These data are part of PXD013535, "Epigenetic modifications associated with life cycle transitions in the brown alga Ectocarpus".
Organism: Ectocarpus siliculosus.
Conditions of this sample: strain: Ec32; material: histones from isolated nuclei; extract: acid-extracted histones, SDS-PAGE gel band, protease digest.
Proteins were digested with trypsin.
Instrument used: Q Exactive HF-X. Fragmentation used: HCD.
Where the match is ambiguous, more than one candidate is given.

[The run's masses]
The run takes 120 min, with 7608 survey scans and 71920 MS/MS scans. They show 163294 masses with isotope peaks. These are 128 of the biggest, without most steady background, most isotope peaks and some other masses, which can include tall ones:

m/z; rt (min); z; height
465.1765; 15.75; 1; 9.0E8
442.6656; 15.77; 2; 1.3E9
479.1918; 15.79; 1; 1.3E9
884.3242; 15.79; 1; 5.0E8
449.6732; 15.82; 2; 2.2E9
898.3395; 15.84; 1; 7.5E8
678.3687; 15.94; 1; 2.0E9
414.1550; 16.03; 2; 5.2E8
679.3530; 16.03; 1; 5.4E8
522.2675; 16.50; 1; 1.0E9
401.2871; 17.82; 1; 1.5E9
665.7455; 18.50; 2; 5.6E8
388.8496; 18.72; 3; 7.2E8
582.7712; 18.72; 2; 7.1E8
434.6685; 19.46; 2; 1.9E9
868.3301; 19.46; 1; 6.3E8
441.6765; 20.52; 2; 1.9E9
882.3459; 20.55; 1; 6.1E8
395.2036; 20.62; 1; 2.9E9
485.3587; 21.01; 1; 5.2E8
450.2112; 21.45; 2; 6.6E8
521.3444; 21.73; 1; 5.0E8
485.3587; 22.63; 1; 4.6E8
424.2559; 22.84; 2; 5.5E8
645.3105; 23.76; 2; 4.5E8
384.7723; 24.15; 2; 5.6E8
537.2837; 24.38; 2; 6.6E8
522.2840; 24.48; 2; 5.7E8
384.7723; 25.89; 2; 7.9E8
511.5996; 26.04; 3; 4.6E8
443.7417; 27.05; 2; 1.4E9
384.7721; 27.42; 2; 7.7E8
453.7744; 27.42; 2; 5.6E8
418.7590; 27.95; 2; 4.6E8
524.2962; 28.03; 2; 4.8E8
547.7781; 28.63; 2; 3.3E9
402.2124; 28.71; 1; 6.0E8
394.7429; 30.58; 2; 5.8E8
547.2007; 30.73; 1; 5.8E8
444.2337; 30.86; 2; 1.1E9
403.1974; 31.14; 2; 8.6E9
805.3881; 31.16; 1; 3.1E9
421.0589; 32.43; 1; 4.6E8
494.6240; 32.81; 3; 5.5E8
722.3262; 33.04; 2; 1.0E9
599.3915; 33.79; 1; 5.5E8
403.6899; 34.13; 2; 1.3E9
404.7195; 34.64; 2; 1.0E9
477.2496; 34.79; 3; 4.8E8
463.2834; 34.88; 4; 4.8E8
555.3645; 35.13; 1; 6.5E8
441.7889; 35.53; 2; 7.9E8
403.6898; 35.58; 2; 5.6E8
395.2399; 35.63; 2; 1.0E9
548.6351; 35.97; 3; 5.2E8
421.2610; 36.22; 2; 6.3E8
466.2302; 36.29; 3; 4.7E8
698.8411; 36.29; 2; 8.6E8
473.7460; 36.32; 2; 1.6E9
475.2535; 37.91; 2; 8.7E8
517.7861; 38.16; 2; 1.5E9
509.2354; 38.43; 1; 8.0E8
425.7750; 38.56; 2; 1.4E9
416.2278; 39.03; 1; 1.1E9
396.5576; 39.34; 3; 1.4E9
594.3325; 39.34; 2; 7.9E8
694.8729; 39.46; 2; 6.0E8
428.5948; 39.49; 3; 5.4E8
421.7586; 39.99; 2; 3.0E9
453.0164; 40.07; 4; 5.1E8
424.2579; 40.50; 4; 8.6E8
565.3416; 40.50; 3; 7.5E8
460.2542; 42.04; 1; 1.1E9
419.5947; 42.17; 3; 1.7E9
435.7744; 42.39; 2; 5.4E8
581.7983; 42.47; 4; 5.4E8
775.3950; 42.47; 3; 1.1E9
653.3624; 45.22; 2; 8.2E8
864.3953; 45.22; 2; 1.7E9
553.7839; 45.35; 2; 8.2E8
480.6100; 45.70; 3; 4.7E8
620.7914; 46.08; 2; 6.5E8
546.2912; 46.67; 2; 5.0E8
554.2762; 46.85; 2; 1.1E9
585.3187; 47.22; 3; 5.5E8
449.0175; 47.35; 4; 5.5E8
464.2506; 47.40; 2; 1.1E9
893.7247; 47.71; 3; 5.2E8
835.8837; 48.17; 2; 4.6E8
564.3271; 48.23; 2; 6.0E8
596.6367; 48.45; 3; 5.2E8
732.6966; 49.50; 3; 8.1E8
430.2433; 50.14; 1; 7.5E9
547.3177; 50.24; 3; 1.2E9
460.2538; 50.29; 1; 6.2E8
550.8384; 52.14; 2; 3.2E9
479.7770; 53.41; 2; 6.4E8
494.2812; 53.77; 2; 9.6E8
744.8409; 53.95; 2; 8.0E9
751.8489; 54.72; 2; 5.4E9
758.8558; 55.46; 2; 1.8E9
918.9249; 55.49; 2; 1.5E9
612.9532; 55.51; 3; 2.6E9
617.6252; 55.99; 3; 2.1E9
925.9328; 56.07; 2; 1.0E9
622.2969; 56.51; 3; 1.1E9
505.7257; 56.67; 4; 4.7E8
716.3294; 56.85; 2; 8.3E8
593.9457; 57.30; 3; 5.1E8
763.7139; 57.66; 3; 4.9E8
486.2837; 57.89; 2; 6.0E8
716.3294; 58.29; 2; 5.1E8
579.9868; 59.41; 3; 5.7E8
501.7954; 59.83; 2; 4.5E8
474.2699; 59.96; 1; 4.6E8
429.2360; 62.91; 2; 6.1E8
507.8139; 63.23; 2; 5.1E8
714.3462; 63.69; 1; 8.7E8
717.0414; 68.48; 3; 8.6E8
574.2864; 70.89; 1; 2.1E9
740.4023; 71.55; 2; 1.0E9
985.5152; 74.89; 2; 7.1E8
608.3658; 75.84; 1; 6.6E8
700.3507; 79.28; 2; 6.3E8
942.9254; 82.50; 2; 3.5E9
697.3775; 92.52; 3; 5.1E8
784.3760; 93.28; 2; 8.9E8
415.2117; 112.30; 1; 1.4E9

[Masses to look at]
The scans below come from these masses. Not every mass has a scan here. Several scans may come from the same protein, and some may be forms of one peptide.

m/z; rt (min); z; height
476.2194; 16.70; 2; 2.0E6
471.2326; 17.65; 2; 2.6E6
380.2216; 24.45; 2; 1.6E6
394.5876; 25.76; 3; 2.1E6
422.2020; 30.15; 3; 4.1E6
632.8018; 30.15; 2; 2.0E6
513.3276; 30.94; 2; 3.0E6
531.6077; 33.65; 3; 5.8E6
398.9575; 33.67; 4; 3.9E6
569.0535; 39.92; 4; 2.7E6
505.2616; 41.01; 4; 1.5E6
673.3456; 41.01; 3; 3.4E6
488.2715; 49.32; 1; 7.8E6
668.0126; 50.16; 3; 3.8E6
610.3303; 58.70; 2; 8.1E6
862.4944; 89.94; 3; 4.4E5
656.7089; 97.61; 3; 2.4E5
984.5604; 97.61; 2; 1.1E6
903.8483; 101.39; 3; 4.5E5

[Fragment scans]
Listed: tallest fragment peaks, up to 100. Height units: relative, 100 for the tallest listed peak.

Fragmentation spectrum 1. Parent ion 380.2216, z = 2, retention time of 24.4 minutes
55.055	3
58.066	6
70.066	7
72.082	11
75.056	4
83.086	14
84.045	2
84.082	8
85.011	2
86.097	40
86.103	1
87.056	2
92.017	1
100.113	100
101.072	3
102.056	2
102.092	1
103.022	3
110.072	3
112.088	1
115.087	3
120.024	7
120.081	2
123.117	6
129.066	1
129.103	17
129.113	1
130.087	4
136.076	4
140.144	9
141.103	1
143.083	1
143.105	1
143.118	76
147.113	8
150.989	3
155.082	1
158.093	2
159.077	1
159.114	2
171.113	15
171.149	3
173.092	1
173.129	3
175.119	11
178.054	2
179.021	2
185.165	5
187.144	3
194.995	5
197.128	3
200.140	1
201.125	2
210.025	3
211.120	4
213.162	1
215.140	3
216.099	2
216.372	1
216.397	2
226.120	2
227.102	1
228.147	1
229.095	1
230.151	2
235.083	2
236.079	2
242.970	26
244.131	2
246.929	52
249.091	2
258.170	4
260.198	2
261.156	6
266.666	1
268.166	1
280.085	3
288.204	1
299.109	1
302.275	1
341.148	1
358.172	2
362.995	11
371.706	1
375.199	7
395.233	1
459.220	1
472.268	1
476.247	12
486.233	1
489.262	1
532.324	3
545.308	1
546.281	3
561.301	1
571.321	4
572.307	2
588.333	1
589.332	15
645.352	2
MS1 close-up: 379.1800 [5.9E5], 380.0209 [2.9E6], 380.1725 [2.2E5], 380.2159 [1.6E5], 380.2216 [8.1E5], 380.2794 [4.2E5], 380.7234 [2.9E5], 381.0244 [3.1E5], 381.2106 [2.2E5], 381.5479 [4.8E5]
Annotated peaks: 84.082: imm(K-NH3) | 86.097: imm(L/I) | 87.056: imm(N) | 129.103: y1-H2O | 130.087: y1-NH3 | 143.118: a2 | 147.113: y1 | 171.113: b2 | 244.131: y2-NH3 | 261.156: y2 | 358.172: y3-NH3 | 371.706: prec-NH3++ | 375.199: y3 | 459.220: y4-NH3 | 476.247: y4 | 571.321: y5-H2O | 572.307: y5-NH3 | 589.332: y5
Leading candidate: GILTNNK 85%

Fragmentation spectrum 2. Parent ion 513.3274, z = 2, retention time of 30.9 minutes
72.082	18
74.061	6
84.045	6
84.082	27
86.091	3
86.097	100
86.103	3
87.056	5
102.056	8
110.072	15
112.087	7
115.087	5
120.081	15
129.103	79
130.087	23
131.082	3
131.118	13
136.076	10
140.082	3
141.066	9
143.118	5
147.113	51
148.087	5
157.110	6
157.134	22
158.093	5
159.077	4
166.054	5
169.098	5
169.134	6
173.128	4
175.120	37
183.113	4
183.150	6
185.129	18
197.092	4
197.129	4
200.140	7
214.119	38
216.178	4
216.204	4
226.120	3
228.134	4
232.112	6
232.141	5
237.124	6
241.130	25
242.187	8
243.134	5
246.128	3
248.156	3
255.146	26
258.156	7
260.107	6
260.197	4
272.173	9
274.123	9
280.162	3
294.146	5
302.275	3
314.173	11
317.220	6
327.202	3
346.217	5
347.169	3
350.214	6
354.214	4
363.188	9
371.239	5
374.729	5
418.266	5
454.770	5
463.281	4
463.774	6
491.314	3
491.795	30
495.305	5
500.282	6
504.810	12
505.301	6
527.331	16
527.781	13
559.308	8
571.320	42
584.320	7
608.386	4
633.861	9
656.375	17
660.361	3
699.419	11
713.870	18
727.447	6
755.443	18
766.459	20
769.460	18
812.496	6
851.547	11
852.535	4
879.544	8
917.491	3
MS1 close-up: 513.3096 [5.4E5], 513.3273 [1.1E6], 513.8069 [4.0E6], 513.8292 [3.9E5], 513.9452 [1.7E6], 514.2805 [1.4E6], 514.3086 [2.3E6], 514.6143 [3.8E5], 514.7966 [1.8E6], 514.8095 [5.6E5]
Annotated peaks: 74.061: imm(T) | 84.045: imm(Q-NH3) | 84.082: imm(K-NH3) | 86.097: imm(L/I) | 112.087: imm(R-NH3) | 129.103: y1-H2O | 130.087: y1-NH3 | 147.113: y1 | 242.187: y2-H2O | 248.156: b4++ | 260.197: y2 | 317.220: y3 | 346.217: b6-H2O++ | 374.729: b7-H2O++ | 418.266: y4 | 495.305: b4 | 504.810: prec-NH3++ | 608.386: b5 | 766.459: b7 | 851.547: a8 | 879.544: b8
Leading candidate: RQPIITGIK 99%
Another precursor seems to contribute: LC[Carbamidomethyl]VLHEKTPVSEK/3 at m/z 513.95, with 274.123: b2 | 363.188: y3 | 559.308: y5 | 660.361: y6 | 917.491: y8

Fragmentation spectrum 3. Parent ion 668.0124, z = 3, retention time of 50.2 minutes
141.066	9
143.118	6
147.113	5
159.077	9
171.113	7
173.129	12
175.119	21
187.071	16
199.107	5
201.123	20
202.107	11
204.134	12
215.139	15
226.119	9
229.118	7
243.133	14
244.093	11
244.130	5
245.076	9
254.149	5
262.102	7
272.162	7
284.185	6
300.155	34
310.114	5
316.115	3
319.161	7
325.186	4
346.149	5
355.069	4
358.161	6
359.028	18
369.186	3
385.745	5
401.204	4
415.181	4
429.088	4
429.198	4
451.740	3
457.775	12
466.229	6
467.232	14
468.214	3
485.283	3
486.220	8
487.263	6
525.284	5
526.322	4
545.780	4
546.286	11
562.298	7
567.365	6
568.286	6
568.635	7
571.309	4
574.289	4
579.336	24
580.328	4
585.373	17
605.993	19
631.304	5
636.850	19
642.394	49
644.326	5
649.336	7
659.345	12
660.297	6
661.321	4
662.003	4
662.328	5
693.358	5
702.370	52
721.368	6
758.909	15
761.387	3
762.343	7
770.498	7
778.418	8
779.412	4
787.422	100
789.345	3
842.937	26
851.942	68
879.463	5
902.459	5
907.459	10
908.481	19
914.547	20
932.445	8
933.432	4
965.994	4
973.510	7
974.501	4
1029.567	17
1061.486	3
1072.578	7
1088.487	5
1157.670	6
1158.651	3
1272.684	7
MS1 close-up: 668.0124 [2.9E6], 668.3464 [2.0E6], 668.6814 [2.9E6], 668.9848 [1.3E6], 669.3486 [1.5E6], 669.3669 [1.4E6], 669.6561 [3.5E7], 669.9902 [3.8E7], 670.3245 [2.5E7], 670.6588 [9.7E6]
Annotated peaks: 143.118: internal GI-CO | 159.077: a2 | 171.113: internal GI | 175.119: y1 | 187.071: b2 | 199.107: internal PT | 201.123: internal DI-CO | 215.139: internal TL | 229.118: internal DI | 243.133: internal IE | 244.130: internal DK | 272.162: a3 | 284.185: y5-H2O++ | 300.155: b3 | 358.161: internal DIE | 385.745: y7++ | 401.204: a4 | 415.181: internal DIEG | 429.198: b4 | 457.775: y9++ | 468.214: b5-H2O | 486.220: b5 | 567.365: y5-H2O | 579.336: y11++ | 585.373: y5 | 605.993: y17+++ | 636.850: y12++ | 642.394: y6 | 693.358: y13-H2O++ | 702.370: y13++ | 758.909: y14++ | 778.418: y15-H2O++ | 787.422: y15++ | 842.937: y16-H2O++ | 851.942: y16++ | 908.481: y17++ | 914.547: y9 | 965.994: y18++ | 1029.567: y10 | 1088.487: b10 | 1157.670: y11 | 1272.684: y12
Leading candidate: ADIEGIMDKDGSKGPTLVR 99%

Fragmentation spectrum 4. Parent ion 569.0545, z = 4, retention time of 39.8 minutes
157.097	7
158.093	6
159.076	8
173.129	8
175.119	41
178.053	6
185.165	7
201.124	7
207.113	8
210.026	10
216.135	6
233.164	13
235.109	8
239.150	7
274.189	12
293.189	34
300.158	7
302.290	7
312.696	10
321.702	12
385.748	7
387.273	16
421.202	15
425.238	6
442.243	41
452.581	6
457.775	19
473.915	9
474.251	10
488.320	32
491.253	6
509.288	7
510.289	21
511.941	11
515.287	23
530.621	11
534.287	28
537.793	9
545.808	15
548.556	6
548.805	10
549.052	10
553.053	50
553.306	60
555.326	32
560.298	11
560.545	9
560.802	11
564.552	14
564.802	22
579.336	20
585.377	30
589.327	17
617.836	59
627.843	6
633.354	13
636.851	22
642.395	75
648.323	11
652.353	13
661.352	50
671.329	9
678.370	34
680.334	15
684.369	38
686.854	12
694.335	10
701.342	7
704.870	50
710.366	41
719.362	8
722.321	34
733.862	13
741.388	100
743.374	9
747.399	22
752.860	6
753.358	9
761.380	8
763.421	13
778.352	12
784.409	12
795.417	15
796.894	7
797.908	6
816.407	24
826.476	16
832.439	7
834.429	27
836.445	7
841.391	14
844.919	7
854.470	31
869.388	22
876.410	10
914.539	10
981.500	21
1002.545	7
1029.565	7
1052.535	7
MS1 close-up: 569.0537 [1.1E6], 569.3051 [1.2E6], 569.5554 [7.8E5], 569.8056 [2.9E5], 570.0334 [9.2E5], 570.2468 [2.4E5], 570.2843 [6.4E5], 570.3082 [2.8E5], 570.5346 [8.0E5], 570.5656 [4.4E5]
Relative to scan 3, this peptide measures about 271.17 Da heavier. The peaks in common include that scan's y5, y6, y7++, y9, y9++, y10, y11++ and y12++.
Annotated peaks: 158.093: y1-NH3 | 175.119: y1 | 216.135: internal SK | 239.150: b2-NH3 | 274.189: y2 | 293.189: y5++ | 300.158: internal ADI | 312.696: y6-H2O++ | 321.702: y6++ | 385.748: y7++ | 387.273: y3 | 442.243: b4 | 457.775: y9++ | 473.915: y13+++ | 474.251: y13+++ isotope | 488.320: y4 | 515.287: y10++ | 530.621: y15+++ | 553.053: prec-CH4SO++++ | 553.306: prec-CH4SO++++ isotope | 555.326: b5 | 564.552: prec-H2O++++ | 564.802: prec-NH3++++ | 579.336: y11++ | 585.377: y5 | 627.843: y12-H2O++ | 636.851: y12++ | 642.395: y6 | 671.329: b12-H2O++ | 678.370: y13-CH4SO++ | 680.334: b12++ | 684.369: b6 | 710.366: y13++ | 741.388: b7 | 763.421: y15-CH4SO++ | 795.417: y15++ | 816.407: b15++ | 826.476: a8 | 844.919: b16++ | 854.470: b8 | 914.539: y9 | 1029.565: y10 | 1052.535: b10-CH4SO
Leading candidate: VRADIEGIM[Oxidation]DKDGSKGPTLVR 99%

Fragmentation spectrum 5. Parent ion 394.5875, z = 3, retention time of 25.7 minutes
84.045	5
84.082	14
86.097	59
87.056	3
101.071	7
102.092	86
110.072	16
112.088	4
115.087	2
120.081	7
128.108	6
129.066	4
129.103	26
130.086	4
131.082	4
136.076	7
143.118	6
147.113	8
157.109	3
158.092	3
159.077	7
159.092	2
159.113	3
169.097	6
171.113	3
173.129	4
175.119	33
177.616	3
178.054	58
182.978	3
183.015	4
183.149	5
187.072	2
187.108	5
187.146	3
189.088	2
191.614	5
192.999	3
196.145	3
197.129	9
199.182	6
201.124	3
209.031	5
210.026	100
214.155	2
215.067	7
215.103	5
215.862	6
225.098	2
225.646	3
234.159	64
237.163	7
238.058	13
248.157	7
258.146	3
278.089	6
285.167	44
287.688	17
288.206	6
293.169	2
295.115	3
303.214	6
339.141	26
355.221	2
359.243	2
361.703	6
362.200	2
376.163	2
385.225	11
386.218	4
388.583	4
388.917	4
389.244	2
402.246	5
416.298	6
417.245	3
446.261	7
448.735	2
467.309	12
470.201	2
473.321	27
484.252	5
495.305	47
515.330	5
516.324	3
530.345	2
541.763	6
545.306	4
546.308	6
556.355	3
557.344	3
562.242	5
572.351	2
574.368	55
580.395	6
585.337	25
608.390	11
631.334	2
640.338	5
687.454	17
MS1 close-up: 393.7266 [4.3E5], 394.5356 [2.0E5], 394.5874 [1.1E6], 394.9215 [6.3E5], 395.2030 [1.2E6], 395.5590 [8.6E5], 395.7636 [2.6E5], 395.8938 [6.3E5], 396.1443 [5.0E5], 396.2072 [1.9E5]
Against scan 2, the neutral mass is about 156.10 Da heavier. The peaks in common include scan 2's b4, b4++ and b5. Moved by the same mass: scan 2's y1 to 303.214 (y2 here), y2 to 416.298 (y3 here), y3 to 473.321 (y4 here), y4 to 574.368 (y5 here).
Annotated peaks: 84.045: imm(Q-NH3) | 84.082: imm(K-NH3) | 86.097: imm(L/I) | 101.071: imm(Q) | 112.088: imm(R-NH3) | 157.109: y1-H2O | 158.092: y1-NH3 | 175.119: y1 | 191.614: b3++ | 237.163: y4++ | 248.157: b4++ | 285.167: b2 | 287.688: y5++ | 303.214: y2 | 355.221: b6++ | 388.583: prec-H2O+++ | 388.917: prec-NH3+++ | 416.298: y3 | 467.309: a4 | 473.321: y4 | 495.305: b4 | 556.355: y5-H2O | 557.344: y5-NH3 | 574.368: y5 | 580.395: a5 | 608.390: b5 | 687.454: y6
Leading candidate: RQPIITGIKR 99%

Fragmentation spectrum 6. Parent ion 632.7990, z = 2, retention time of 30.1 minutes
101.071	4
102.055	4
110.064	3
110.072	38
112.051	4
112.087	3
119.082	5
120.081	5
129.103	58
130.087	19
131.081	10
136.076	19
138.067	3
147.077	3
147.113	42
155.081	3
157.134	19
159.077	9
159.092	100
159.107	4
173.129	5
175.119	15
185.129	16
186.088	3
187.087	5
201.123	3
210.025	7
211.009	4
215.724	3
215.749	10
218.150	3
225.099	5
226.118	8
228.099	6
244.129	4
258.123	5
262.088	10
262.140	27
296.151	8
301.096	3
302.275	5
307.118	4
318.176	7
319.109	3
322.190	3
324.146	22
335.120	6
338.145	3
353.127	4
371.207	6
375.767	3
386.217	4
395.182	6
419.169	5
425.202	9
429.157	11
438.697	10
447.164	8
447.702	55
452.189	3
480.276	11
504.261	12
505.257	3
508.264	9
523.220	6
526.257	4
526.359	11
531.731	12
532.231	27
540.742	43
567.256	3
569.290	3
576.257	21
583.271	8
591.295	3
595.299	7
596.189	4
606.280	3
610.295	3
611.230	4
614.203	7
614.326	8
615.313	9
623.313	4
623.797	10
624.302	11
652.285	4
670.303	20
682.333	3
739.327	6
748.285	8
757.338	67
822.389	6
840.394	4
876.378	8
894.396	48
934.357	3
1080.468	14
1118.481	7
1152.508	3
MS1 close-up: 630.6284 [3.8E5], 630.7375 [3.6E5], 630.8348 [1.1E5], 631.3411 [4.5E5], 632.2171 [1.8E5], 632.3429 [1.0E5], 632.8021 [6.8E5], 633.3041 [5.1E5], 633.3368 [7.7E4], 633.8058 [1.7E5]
Annotated peaks: 110.072: imm(H) | 129.103: y1-H2O | 130.087: y1-NH3 | 131.081: internal GT-CO | 136.076: imm(Y) | 147.113: y1 | 157.134: a2 | 159.077: internal GT | 159.092: imm(W) | 185.129: b2 | 225.099: internal HS | 244.129: y2-H2O | 258.123: internal AW | 262.140: y2 | 296.151: internal WH-CO | 324.146: internal WH | 371.207: b3 | 395.182: internal AWH | 425.202: y3 | 438.697: y8-H2O++ | 447.702: y8++ | 480.276: a4 | 508.264: b4 | 526.257: y4 | 531.731: y9-H2O++ | 532.231: y9-NH3++ | 540.742: y9++ | 567.256: y10-H2O++ | 576.257: y10++ | 583.271: y5 | 595.299: b5 | 623.797: prec-H2O++ | 624.302: prec-H2O++ isotope | 652.285: y6-H2O | 670.303: y6 | 682.333: b6 | 739.327: y7-H2O | 757.338: y7 | 822.389: b8-H2O | 840.394: b8 | 876.378: y8-H2O | 894.396: y8 | 1080.468: y9 | 1118.481: b10
Leading candidate: LAWHSSGTYDK 99%

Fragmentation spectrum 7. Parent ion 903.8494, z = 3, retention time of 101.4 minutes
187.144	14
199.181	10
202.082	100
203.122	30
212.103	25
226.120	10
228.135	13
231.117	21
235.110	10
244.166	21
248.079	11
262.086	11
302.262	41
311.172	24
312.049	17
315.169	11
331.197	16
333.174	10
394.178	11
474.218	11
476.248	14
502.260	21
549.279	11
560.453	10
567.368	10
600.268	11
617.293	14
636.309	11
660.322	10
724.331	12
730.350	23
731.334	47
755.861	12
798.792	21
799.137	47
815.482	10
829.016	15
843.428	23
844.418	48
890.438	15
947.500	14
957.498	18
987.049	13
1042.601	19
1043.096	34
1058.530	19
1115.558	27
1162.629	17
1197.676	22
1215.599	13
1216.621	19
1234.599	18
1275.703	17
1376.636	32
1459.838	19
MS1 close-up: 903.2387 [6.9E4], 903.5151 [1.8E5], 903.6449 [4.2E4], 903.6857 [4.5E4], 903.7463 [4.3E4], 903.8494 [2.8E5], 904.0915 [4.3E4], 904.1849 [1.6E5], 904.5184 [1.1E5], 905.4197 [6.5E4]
Annotated peaks: 202.082: b2 | 311.172: internal PNV | 315.169: b3 | 476.248: y4 | 798.792: y23+++ | 815.482: y16++ | 1042.601: y20++ | 1043.096: y20++ isotope | 1162.629: y11 | 1197.676: y23++ | 1275.703: y12 | 1459.838: y14
Leading candidate: SNLPNVLNNLGIAILSTSKGILTNNK selected as M+1 90%

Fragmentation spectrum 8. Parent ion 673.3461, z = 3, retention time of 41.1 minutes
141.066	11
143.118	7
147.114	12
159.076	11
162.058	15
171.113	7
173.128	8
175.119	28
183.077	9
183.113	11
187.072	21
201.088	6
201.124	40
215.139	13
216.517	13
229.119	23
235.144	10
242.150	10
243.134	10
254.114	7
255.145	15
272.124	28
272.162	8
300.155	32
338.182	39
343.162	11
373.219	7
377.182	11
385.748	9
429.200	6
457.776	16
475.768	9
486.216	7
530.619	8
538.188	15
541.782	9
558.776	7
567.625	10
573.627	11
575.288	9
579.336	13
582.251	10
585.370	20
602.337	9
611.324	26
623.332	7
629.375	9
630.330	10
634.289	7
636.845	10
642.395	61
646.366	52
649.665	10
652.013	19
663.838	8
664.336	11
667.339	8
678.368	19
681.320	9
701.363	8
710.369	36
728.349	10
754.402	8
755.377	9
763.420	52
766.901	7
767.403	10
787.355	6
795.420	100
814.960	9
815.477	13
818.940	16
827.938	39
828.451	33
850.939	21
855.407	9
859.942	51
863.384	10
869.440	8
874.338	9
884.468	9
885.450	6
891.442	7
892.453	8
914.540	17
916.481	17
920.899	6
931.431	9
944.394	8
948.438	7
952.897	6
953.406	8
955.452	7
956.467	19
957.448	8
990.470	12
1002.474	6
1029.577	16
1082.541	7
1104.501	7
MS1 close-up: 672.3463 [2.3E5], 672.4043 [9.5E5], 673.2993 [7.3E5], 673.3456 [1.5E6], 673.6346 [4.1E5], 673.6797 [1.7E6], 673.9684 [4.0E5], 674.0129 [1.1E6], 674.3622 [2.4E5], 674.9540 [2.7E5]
Compared with scan 3, this peptide measures about 16.00 Da heavier. Recurring here: scan 3's y5, y6, y7++, y9, y9++, y10, y11++ and y12++. Moved by the same mass, divided by the ion's charge: that scan's b10 to 1104.501, y13++ to 710.369, y14++ to 766.901, y15++ to 795.420, y16++ to 859.942.
Annotated peaks: 159.076: a2 | 175.119: y1 | 187.072: b2 | 272.162: a3 | 300.155: b3 | 385.748: y7++ | 429.200: b4 | 457.776: y9++ | 486.216: b5 | 573.627: y16+++ | 579.336: y11++ | 585.370: y5 | 611.324: y17+++ | 636.845: y12++ | 642.395: y6 | 649.665: y18+++ | 652.013: prec-CH4SO+++ | 667.339: prec-H2O+++ | 678.368: y13-CH4SO++ | 701.363: y13-H2O++ | 710.369: y13++ | 763.420: y15-CH4SO++ | 766.901: y14++ | 767.403: y14++ isotope | 795.420: y15++ | 827.938: y16-CH4SO++ | 850.939: y16-H2O++ | 859.942: y16++ | 914.540: y9 | 916.481: y17++ | 1029.577: y10 | 1104.501: b10
Leading candidate: ADIEGIM[Oxidation]DKDGSKGPTLVR 99%

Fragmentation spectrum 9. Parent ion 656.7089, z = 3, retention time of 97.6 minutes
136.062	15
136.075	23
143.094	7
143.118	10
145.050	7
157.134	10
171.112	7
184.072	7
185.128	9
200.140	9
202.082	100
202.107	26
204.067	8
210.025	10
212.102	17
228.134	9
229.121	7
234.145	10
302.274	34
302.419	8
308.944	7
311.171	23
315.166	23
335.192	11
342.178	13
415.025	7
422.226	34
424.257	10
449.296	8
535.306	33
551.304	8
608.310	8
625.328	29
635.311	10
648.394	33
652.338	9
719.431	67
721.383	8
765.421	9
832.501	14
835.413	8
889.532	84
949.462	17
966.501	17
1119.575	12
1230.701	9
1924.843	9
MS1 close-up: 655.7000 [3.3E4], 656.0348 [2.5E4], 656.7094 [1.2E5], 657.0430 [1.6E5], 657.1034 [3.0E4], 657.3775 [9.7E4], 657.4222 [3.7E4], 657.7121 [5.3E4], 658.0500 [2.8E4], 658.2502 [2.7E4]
Annotated peaks: 143.118: internal LG-CO | 157.134: internal IA-CO | 171.112: internal LG | 184.072: b2-H2O | 185.128: internal IA | 200.140: internal NL-CO | 202.082: b2 | 212.102: internal PN | 228.134: internal NL | 234.145: y2 | 311.171: internal PNV | 315.166: b3 | 335.192: y3 | 342.178: internal LNN | 422.226: y4 | 424.257: internal LPNV | 535.306: y5 | 608.310: b6-NH3 | 625.328: b6 | 648.394: y6 | 652.338: internal PNVLNN | 719.431: y7 | 721.383: b7-NH3 | 832.501: y8 | 889.532: y9 | 949.462: b9-NH3 | 966.501: b9 | 1119.575: b11-NH3 | 1230.701: y12
Leading candidate: SNLPNVLNNLGIAILSTSK 99%

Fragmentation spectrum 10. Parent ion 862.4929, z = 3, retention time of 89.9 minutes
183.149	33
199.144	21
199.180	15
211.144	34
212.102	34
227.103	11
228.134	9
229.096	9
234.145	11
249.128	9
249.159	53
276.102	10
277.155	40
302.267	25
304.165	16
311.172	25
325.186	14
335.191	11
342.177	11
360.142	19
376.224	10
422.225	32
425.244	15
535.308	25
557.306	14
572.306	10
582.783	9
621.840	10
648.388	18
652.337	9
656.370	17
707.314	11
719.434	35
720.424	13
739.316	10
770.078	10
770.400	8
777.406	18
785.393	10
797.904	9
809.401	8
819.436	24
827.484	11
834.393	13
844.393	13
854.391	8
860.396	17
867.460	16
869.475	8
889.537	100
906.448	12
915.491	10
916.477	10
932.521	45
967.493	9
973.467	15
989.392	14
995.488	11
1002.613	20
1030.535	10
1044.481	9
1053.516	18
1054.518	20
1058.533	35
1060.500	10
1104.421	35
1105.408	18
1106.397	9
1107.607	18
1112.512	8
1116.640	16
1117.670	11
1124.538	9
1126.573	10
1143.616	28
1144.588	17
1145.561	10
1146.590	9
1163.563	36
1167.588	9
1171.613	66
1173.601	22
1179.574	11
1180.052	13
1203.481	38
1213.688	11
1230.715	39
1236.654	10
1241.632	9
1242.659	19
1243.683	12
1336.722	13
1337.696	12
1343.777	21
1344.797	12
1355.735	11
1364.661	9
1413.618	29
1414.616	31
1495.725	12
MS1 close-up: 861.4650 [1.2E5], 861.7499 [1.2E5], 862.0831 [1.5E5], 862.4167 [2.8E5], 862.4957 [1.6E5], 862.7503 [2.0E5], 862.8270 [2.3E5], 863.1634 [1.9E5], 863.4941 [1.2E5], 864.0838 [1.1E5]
Against scan 9, the neutral mass is about 617.35 Da heavier. Shared peaks include that scan's y2, y3, y4, y5, y6, y7, y9 and y12. Moved by the same mass: that scan's b2 to 819.436 (b7 here), b3 to 932.521 (b8 here).
Annotated peaks: 234.145: y2 | 249.159: a2 | 277.155: b2 | 311.172: internal PNV | 325.186: internal NLP | 335.191: y3 | 342.177: internal LNN | 376.224: b3 | 422.225: y4 | 535.308: y5 | 572.306: b10++ | 621.840: b11++ | 648.388: y6 | 652.337: internal PNVLNN | 719.434: y7 | 819.436: b7 | 827.484: y16++ | 889.537: y9 | 915.491: b8-NH3 | 932.521: b8 | 1002.613: y10 | 1126.573: b10-NH3 | 1143.616: b10 | 1213.688: y12-NH3 | 1230.715: y12 | 1343.777: y13
Leading candidate: IYVNKSNLPNVLNNLGIAILSTSK 99%

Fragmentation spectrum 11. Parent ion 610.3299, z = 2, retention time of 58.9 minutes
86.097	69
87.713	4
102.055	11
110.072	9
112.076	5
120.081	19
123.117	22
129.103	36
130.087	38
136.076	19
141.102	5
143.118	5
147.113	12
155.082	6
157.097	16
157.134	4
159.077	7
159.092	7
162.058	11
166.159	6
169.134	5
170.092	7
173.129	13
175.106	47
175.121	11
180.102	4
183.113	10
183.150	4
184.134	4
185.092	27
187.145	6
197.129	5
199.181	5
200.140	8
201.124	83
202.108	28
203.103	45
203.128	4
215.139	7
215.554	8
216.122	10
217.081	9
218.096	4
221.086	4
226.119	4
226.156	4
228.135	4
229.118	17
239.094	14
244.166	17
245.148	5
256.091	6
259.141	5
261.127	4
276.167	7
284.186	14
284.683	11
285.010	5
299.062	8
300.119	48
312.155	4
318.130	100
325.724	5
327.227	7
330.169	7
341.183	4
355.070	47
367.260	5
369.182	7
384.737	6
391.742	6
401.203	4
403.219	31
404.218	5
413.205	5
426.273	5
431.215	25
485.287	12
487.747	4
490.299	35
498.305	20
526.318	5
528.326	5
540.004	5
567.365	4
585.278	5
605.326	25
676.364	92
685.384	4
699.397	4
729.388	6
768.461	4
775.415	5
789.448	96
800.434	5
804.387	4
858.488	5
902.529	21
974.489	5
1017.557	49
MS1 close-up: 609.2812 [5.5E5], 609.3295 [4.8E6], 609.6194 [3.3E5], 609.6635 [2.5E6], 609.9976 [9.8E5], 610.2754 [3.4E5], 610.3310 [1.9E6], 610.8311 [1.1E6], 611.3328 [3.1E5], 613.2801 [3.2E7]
Annotated peaks: 86.097: imm(L/I) | 175.106: a2 | 175.121: y1 | 185.092: b2-H2O | 187.145: internal TL-CO | 197.129: internal TL-H2O | 201.124: internal DI-CO | 203.103: b2 | 215.139: internal TL | 217.081: internal TD | 229.118: internal DI | 259.141: y2-NH3 | 276.167: y2 | 300.119: b3-H2O | 318.130: b3 | 330.169: y6-NH3++ | 401.203: internal IADT | 403.219: a4 | 413.205: b4-H2O | 431.215: b4 | 490.299: y4 | 605.326: y5 | 676.364: y6 | 789.448: y7 | 902.529: y8 | 1017.557: y9
Leading candidate: TTDIIADTLTR 99%

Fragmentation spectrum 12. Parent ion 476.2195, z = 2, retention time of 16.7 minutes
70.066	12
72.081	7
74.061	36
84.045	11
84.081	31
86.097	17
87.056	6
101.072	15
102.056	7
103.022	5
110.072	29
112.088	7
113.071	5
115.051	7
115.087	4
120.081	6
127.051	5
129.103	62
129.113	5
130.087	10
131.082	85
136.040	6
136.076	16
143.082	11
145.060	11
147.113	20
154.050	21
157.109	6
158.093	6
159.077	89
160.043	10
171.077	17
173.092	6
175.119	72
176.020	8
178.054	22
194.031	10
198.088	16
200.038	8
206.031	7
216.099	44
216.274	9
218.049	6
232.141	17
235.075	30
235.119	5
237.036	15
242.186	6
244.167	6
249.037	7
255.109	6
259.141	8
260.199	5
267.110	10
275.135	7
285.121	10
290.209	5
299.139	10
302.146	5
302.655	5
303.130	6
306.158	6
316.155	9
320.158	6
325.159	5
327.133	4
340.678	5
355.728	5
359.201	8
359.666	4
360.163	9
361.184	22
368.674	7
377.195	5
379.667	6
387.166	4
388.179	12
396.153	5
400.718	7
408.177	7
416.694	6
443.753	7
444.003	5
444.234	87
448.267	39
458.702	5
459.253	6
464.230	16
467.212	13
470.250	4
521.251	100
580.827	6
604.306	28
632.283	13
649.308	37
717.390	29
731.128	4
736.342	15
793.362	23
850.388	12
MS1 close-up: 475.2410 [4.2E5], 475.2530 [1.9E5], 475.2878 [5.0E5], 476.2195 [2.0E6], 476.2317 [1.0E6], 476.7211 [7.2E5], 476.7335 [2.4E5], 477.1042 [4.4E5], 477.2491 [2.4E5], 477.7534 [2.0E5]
Annotated peaks: 74.061: a1 | 84.045: imm(Q-NH3) | 87.056: internal GG-CO | 101.072: imm(Q) | 112.088: imm(R-NH3) | 115.051: internal GG | 127.051: internal GS-H2O | 129.113: imm(R) | 131.082: a2 | 145.060: internal GS | 157.109: y1-H2O | 158.093: y1-NH3 | 159.077: b2 | 175.119: y1 | 198.088: b3-H2O | 216.099: b3 | 275.135: a4 | 285.121: b4-H2O | 303.130: b4 | 306.158: y2 | 316.155: y6-H2O++ | 325.159: y6++ | 359.666: y7-H2O++ | 360.163: y7-NH3++ | 368.674: y7++ | 388.179: y8-H2O++ | 416.694: y9-H2O++ | 464.230: y4 | 467.212: prec-H2O++ | 521.251: y5 | 632.283: y6-NH3 | 649.308: y6 | 736.342: y7 | 793.362: y8 | 850.388: y9
Leading candidate: TGGSQGGTMR 99%

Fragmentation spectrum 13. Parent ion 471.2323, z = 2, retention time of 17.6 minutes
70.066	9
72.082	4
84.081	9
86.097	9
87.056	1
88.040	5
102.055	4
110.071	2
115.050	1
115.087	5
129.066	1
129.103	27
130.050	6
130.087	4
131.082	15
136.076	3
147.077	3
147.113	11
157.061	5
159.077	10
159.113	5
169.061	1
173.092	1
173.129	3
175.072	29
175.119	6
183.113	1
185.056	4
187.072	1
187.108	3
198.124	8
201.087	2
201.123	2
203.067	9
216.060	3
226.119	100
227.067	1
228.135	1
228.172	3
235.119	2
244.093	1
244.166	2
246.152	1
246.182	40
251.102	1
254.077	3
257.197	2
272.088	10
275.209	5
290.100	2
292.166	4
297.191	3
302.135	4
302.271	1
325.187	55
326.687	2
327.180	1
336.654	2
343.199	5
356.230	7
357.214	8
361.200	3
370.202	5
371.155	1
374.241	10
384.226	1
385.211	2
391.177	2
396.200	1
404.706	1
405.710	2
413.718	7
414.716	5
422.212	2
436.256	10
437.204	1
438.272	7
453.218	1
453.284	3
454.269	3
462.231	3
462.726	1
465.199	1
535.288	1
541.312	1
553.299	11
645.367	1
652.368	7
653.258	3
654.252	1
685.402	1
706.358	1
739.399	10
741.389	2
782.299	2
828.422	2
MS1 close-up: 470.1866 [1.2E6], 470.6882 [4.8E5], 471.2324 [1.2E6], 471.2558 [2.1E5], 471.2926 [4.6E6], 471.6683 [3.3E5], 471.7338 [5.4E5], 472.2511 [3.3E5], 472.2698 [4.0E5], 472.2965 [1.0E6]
Annotated peaks: 72.082: imm(V) | 84.081: imm(K-NH3) | 88.040: a1 | 129.103: y1-H2O | 130.087: y1-NH3 | 136.076: imm(Y) | 147.113: y1 | 175.072: a2 | 185.056: b2-H2O | 203.067: b2 | 257.197: y2-H2O | 272.088: b3-H2O | 275.209: y2 | 290.100: b3 | 302.135: internal SVD | 326.687: y5++ | 361.200: y6-H2O++ | 370.202: y6++ | 371.155: b4-H2O | 413.718: y7++ | 438.272: y3 | 462.231: prec-H2O++ | 465.199: internal SVDY | 535.288: y4-H2O | 553.299: y4 | 652.368: y5 | 739.399: y6
Leading candidate: DSSVDYKK 99%

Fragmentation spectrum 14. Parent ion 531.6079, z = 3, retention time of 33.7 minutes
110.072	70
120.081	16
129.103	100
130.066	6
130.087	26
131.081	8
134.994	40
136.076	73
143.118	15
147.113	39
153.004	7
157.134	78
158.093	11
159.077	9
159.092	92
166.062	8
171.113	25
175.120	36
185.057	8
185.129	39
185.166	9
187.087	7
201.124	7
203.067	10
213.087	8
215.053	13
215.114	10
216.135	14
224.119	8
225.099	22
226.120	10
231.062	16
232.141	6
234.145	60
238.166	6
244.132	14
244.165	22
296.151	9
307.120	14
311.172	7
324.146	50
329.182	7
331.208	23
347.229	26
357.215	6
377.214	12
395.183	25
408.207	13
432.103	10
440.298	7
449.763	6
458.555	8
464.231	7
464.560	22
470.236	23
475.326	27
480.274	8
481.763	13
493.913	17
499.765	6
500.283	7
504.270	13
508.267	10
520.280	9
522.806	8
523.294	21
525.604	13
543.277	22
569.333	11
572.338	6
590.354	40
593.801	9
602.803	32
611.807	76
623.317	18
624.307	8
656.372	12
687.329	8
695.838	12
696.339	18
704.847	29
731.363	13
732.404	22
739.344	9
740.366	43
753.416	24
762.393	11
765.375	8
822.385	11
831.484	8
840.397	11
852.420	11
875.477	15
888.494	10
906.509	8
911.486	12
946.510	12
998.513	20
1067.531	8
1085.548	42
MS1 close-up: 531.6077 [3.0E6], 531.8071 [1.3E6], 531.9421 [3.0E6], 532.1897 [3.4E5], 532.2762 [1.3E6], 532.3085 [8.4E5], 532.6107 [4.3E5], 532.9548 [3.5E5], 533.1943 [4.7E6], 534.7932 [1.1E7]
Against scan 6, this peptide measures about 328.22 Da heavier. Recurring here: that scan's b2, b4, b8 and y1. Moved by the same mass: that scan's y2 to 590.354 (y5 here), y3 to 753.416 (y6 here), y5 to 911.486 (y8 here), y6 to 998.513 (y9 here), y7 to 1085.548 (y10 here).
Annotated peaks: 110.072: imm(H) | 129.103: y1-H2O | 130.087: y1-NH3 | 131.081: internal GT-CO | 136.076: imm(Y) | 147.113: y1 | 157.134: a2 | 159.077: internal GT | 159.092: imm(W) | 185.129: b2 | 201.124: internal IS | 216.135: y2-H2O | 225.099: internal HS | 234.145: y2 | 238.166: y4++ | 244.132: internal DK | 296.151: internal WH-CO | 324.146: internal WH | 347.229: y3 | 357.215: internal DKI | 377.214: y6++ | 395.183: internal AWH | 408.207: y11+++ | 470.236: y12+++ | 475.326: y4 | 480.274: a4 | 493.913: y13+++ | 499.765: y9++ | 508.267: b4 | 520.280: internal YDKI | 525.604: prec-H2O+++ | 543.277: y10++ | 572.338: y5-H2O | 590.354: y5 | 602.803: y11-H2O++ | 611.807: y11++ | 695.838: y12-H2O++ | 696.339: y12-NH3++ | 704.847: y12++ | 731.363: y13-H2O++ | 740.366: y13++ | 753.416: y6 | 822.385: b8-H2O | 840.397: b8 | 911.486: y8 | 998.513: y9 | 1067.531: y10-H2O | 1085.548: y10
Leading candidate: LAWHSSGTYDKISK 99%

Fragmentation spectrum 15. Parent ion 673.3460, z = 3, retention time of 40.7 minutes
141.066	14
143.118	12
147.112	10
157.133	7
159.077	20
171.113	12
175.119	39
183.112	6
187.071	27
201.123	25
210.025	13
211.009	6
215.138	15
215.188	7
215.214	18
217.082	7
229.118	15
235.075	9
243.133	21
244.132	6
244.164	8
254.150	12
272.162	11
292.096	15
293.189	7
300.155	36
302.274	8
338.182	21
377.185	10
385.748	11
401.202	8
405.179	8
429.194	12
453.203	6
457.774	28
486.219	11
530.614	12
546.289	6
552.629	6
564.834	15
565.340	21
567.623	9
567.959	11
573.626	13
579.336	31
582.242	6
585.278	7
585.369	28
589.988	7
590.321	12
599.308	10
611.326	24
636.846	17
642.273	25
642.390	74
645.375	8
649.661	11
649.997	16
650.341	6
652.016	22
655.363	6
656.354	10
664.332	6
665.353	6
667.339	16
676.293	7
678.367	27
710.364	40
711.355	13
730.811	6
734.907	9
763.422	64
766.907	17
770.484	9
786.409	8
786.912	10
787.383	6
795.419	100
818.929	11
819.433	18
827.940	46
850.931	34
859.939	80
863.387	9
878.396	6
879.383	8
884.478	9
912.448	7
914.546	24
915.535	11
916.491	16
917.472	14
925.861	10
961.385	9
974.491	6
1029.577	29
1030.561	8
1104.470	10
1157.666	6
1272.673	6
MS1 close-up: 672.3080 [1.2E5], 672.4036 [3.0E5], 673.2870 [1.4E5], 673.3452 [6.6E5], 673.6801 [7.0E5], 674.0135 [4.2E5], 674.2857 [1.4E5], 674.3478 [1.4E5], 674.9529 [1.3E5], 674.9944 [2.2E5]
Same precursor as scan 8 and at about the same time. Shared peaks include that scan's y13++, y14++, y15++, y16++, y16+++, y17++, y17+++ and y18+++.
Annotated peaks: 143.118: internal GI-CO | 159.077: a2 | 171.113: internal GI | 175.119: y1 | 187.071: b2 | 201.123: internal DI-CO | 215.138: internal TL | 229.118: internal DI | 243.133: internal IE | 272.162: a3 | 293.189: y5++ | 300.155: b3 | 385.748: y7++ | 401.202: a4 | 429.194: b4 | 457.774: y9++ | 486.219: b5 | 573.626: y16+++ | 579.336: y11++ | 585.369: y5 | 599.308: b6 | 611.326: y17+++ | 636.846: y12++ | 642.390: y6 | 649.661: y18+++ | 649.997: y18+++ isotope | 652.016: prec-CH4SO+++ | 667.339: prec-H2O+++ | 678.367: y13-CH4SO++ | 710.364: y13++ | 734.907: y14-CH4SO++ | 763.422: y15-CH4SO++ | 766.907: y14++ | 770.484: y7 | 786.409: y15-H2O++ | 786.912: y15-NH3++ | 795.419: y15++ | 827.940: y16-CH4SO++ | 850.931: y16-H2O++ | 859.939: y16++ | 884.478: y17-CH4SO++ | 914.546: y9 | 916.491: y17++ | 1029.577: y10 | 1104.470: b10 | 1157.666: y11 | 1272.673: y12
Leading candidate: ADIEGIM[Oxidation]DKDGSKGPTLVR 99%

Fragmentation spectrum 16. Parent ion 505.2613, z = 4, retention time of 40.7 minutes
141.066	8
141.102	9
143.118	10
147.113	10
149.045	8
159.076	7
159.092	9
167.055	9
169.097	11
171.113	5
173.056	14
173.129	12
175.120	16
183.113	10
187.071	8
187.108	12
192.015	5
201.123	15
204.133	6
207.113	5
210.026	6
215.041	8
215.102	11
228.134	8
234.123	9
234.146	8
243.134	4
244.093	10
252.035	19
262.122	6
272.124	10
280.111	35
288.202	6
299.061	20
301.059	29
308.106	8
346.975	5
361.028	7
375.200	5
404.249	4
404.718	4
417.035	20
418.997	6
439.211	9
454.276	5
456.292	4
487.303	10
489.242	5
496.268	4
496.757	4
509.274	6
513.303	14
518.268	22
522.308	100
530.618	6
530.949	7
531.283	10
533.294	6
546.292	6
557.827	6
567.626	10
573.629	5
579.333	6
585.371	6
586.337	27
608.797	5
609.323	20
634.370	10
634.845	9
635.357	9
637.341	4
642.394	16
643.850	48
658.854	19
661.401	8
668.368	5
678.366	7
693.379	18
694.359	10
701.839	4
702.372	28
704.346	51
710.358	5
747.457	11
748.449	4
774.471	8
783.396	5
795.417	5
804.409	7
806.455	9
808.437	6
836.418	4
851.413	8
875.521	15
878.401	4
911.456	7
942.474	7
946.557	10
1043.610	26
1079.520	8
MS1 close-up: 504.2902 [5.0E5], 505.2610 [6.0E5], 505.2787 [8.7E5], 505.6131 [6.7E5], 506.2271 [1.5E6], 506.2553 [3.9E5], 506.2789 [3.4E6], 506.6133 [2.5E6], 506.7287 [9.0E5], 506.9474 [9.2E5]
The same neutral mass as scan 15, at another charge and at about the same time. Shared peaks include scan 15's b2, y1, y5, y6, y11++, y13++, y15++ and y16+++.
Annotated peaks: 159.076: a2 | 175.120: y1 | 187.071: b2 | 530.618: y15+++ | 530.949: y15+++ isotope | 531.283: y15+++ 2nd isotope | 573.629: y16+++ | 579.333: y11++ | 585.371: y5 | 642.394: y6 | 678.366: y13-CH4SO++ | 710.358: y13++ | 795.417: y15++ | 851.413: y16-NH3++
Leading candidate: ADIEGIM[Oxidation]DKDGSKGPTLVR 90%

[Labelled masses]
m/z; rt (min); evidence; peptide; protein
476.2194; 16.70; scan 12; TGGSQGGTMR; Cytochrome c peroxidase, mitochondrial (D8LTK5)
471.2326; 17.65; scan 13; DSSVDYKK; Cytochrome c peroxidase, mitochondrial (D8LTK5)
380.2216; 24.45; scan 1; GILTNNK; rps8
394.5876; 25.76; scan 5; RQPIITGIKR; rps8
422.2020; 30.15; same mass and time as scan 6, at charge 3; LAWHSSGTYDK; Cytochrome c peroxidase, mitochondrial (D8LTK5)
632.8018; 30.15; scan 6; LAWHSSGTYDK; Cytochrome c peroxidase, mitochondrial (D8LTK5)
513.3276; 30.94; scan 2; RQPIITGIK; rps8
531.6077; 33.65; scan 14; LAWHSSGTYDKISK; Cytochrome c peroxidase, mitochondrial (D8LTK5)
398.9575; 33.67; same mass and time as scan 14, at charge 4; LAWHSSGTYDKISK; Cytochrome c peroxidase, mitochondrial (D8LTK5)
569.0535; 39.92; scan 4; VRADIEGIM[Oxidation]DKDGSKGPTLVR; Cytochrome c peroxidase, mitochondrial (D8LTK5)
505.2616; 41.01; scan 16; ADIEGIM[Oxidation]DKDGSKGPTLVR; Cytochrome c peroxidase, mitochondrial (D8LTK5)
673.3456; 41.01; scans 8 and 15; ADIEGIM[Oxidation]DKDGSKGPTLVR; Cytochrome c peroxidase, mitochondrial (D8LTK5)
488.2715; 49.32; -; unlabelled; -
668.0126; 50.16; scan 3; ADIEGIMDKDGSKGPTLVR; Cytochrome c peroxidase, mitochondrial (D8LTK5)
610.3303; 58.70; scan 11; TTDIIADTLTR; rps8
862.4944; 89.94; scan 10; IYVNKSNLPNVLNNLGIAILSTSK; rps8
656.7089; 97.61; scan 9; SNLPNVLNNLGIAILSTSK; rps8
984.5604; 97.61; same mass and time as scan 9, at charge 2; SNLPNVLNNLGIAILSTSK; rps8
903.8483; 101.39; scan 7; SNLPNVLNNLGIAILSTSKGILTNNK selected as M+1; rps8

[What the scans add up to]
- Scans 1, 2, 5, 7, 9, 10 and 11: 7 peptides of 30S ribosomal protein S8 (rps8, D1J739). These scans cover residues 2-12, 70-79 and 87-117 of its 132 residues.
- Scans 3, 4, 6, 8, 12, 13, 14, 15 and 16: 6 peptides of Cytochrome c peroxidase, mitochondrial (Esi_0009_0009, D8LTK5). These scans cover residues 89-141 of its 357 residues.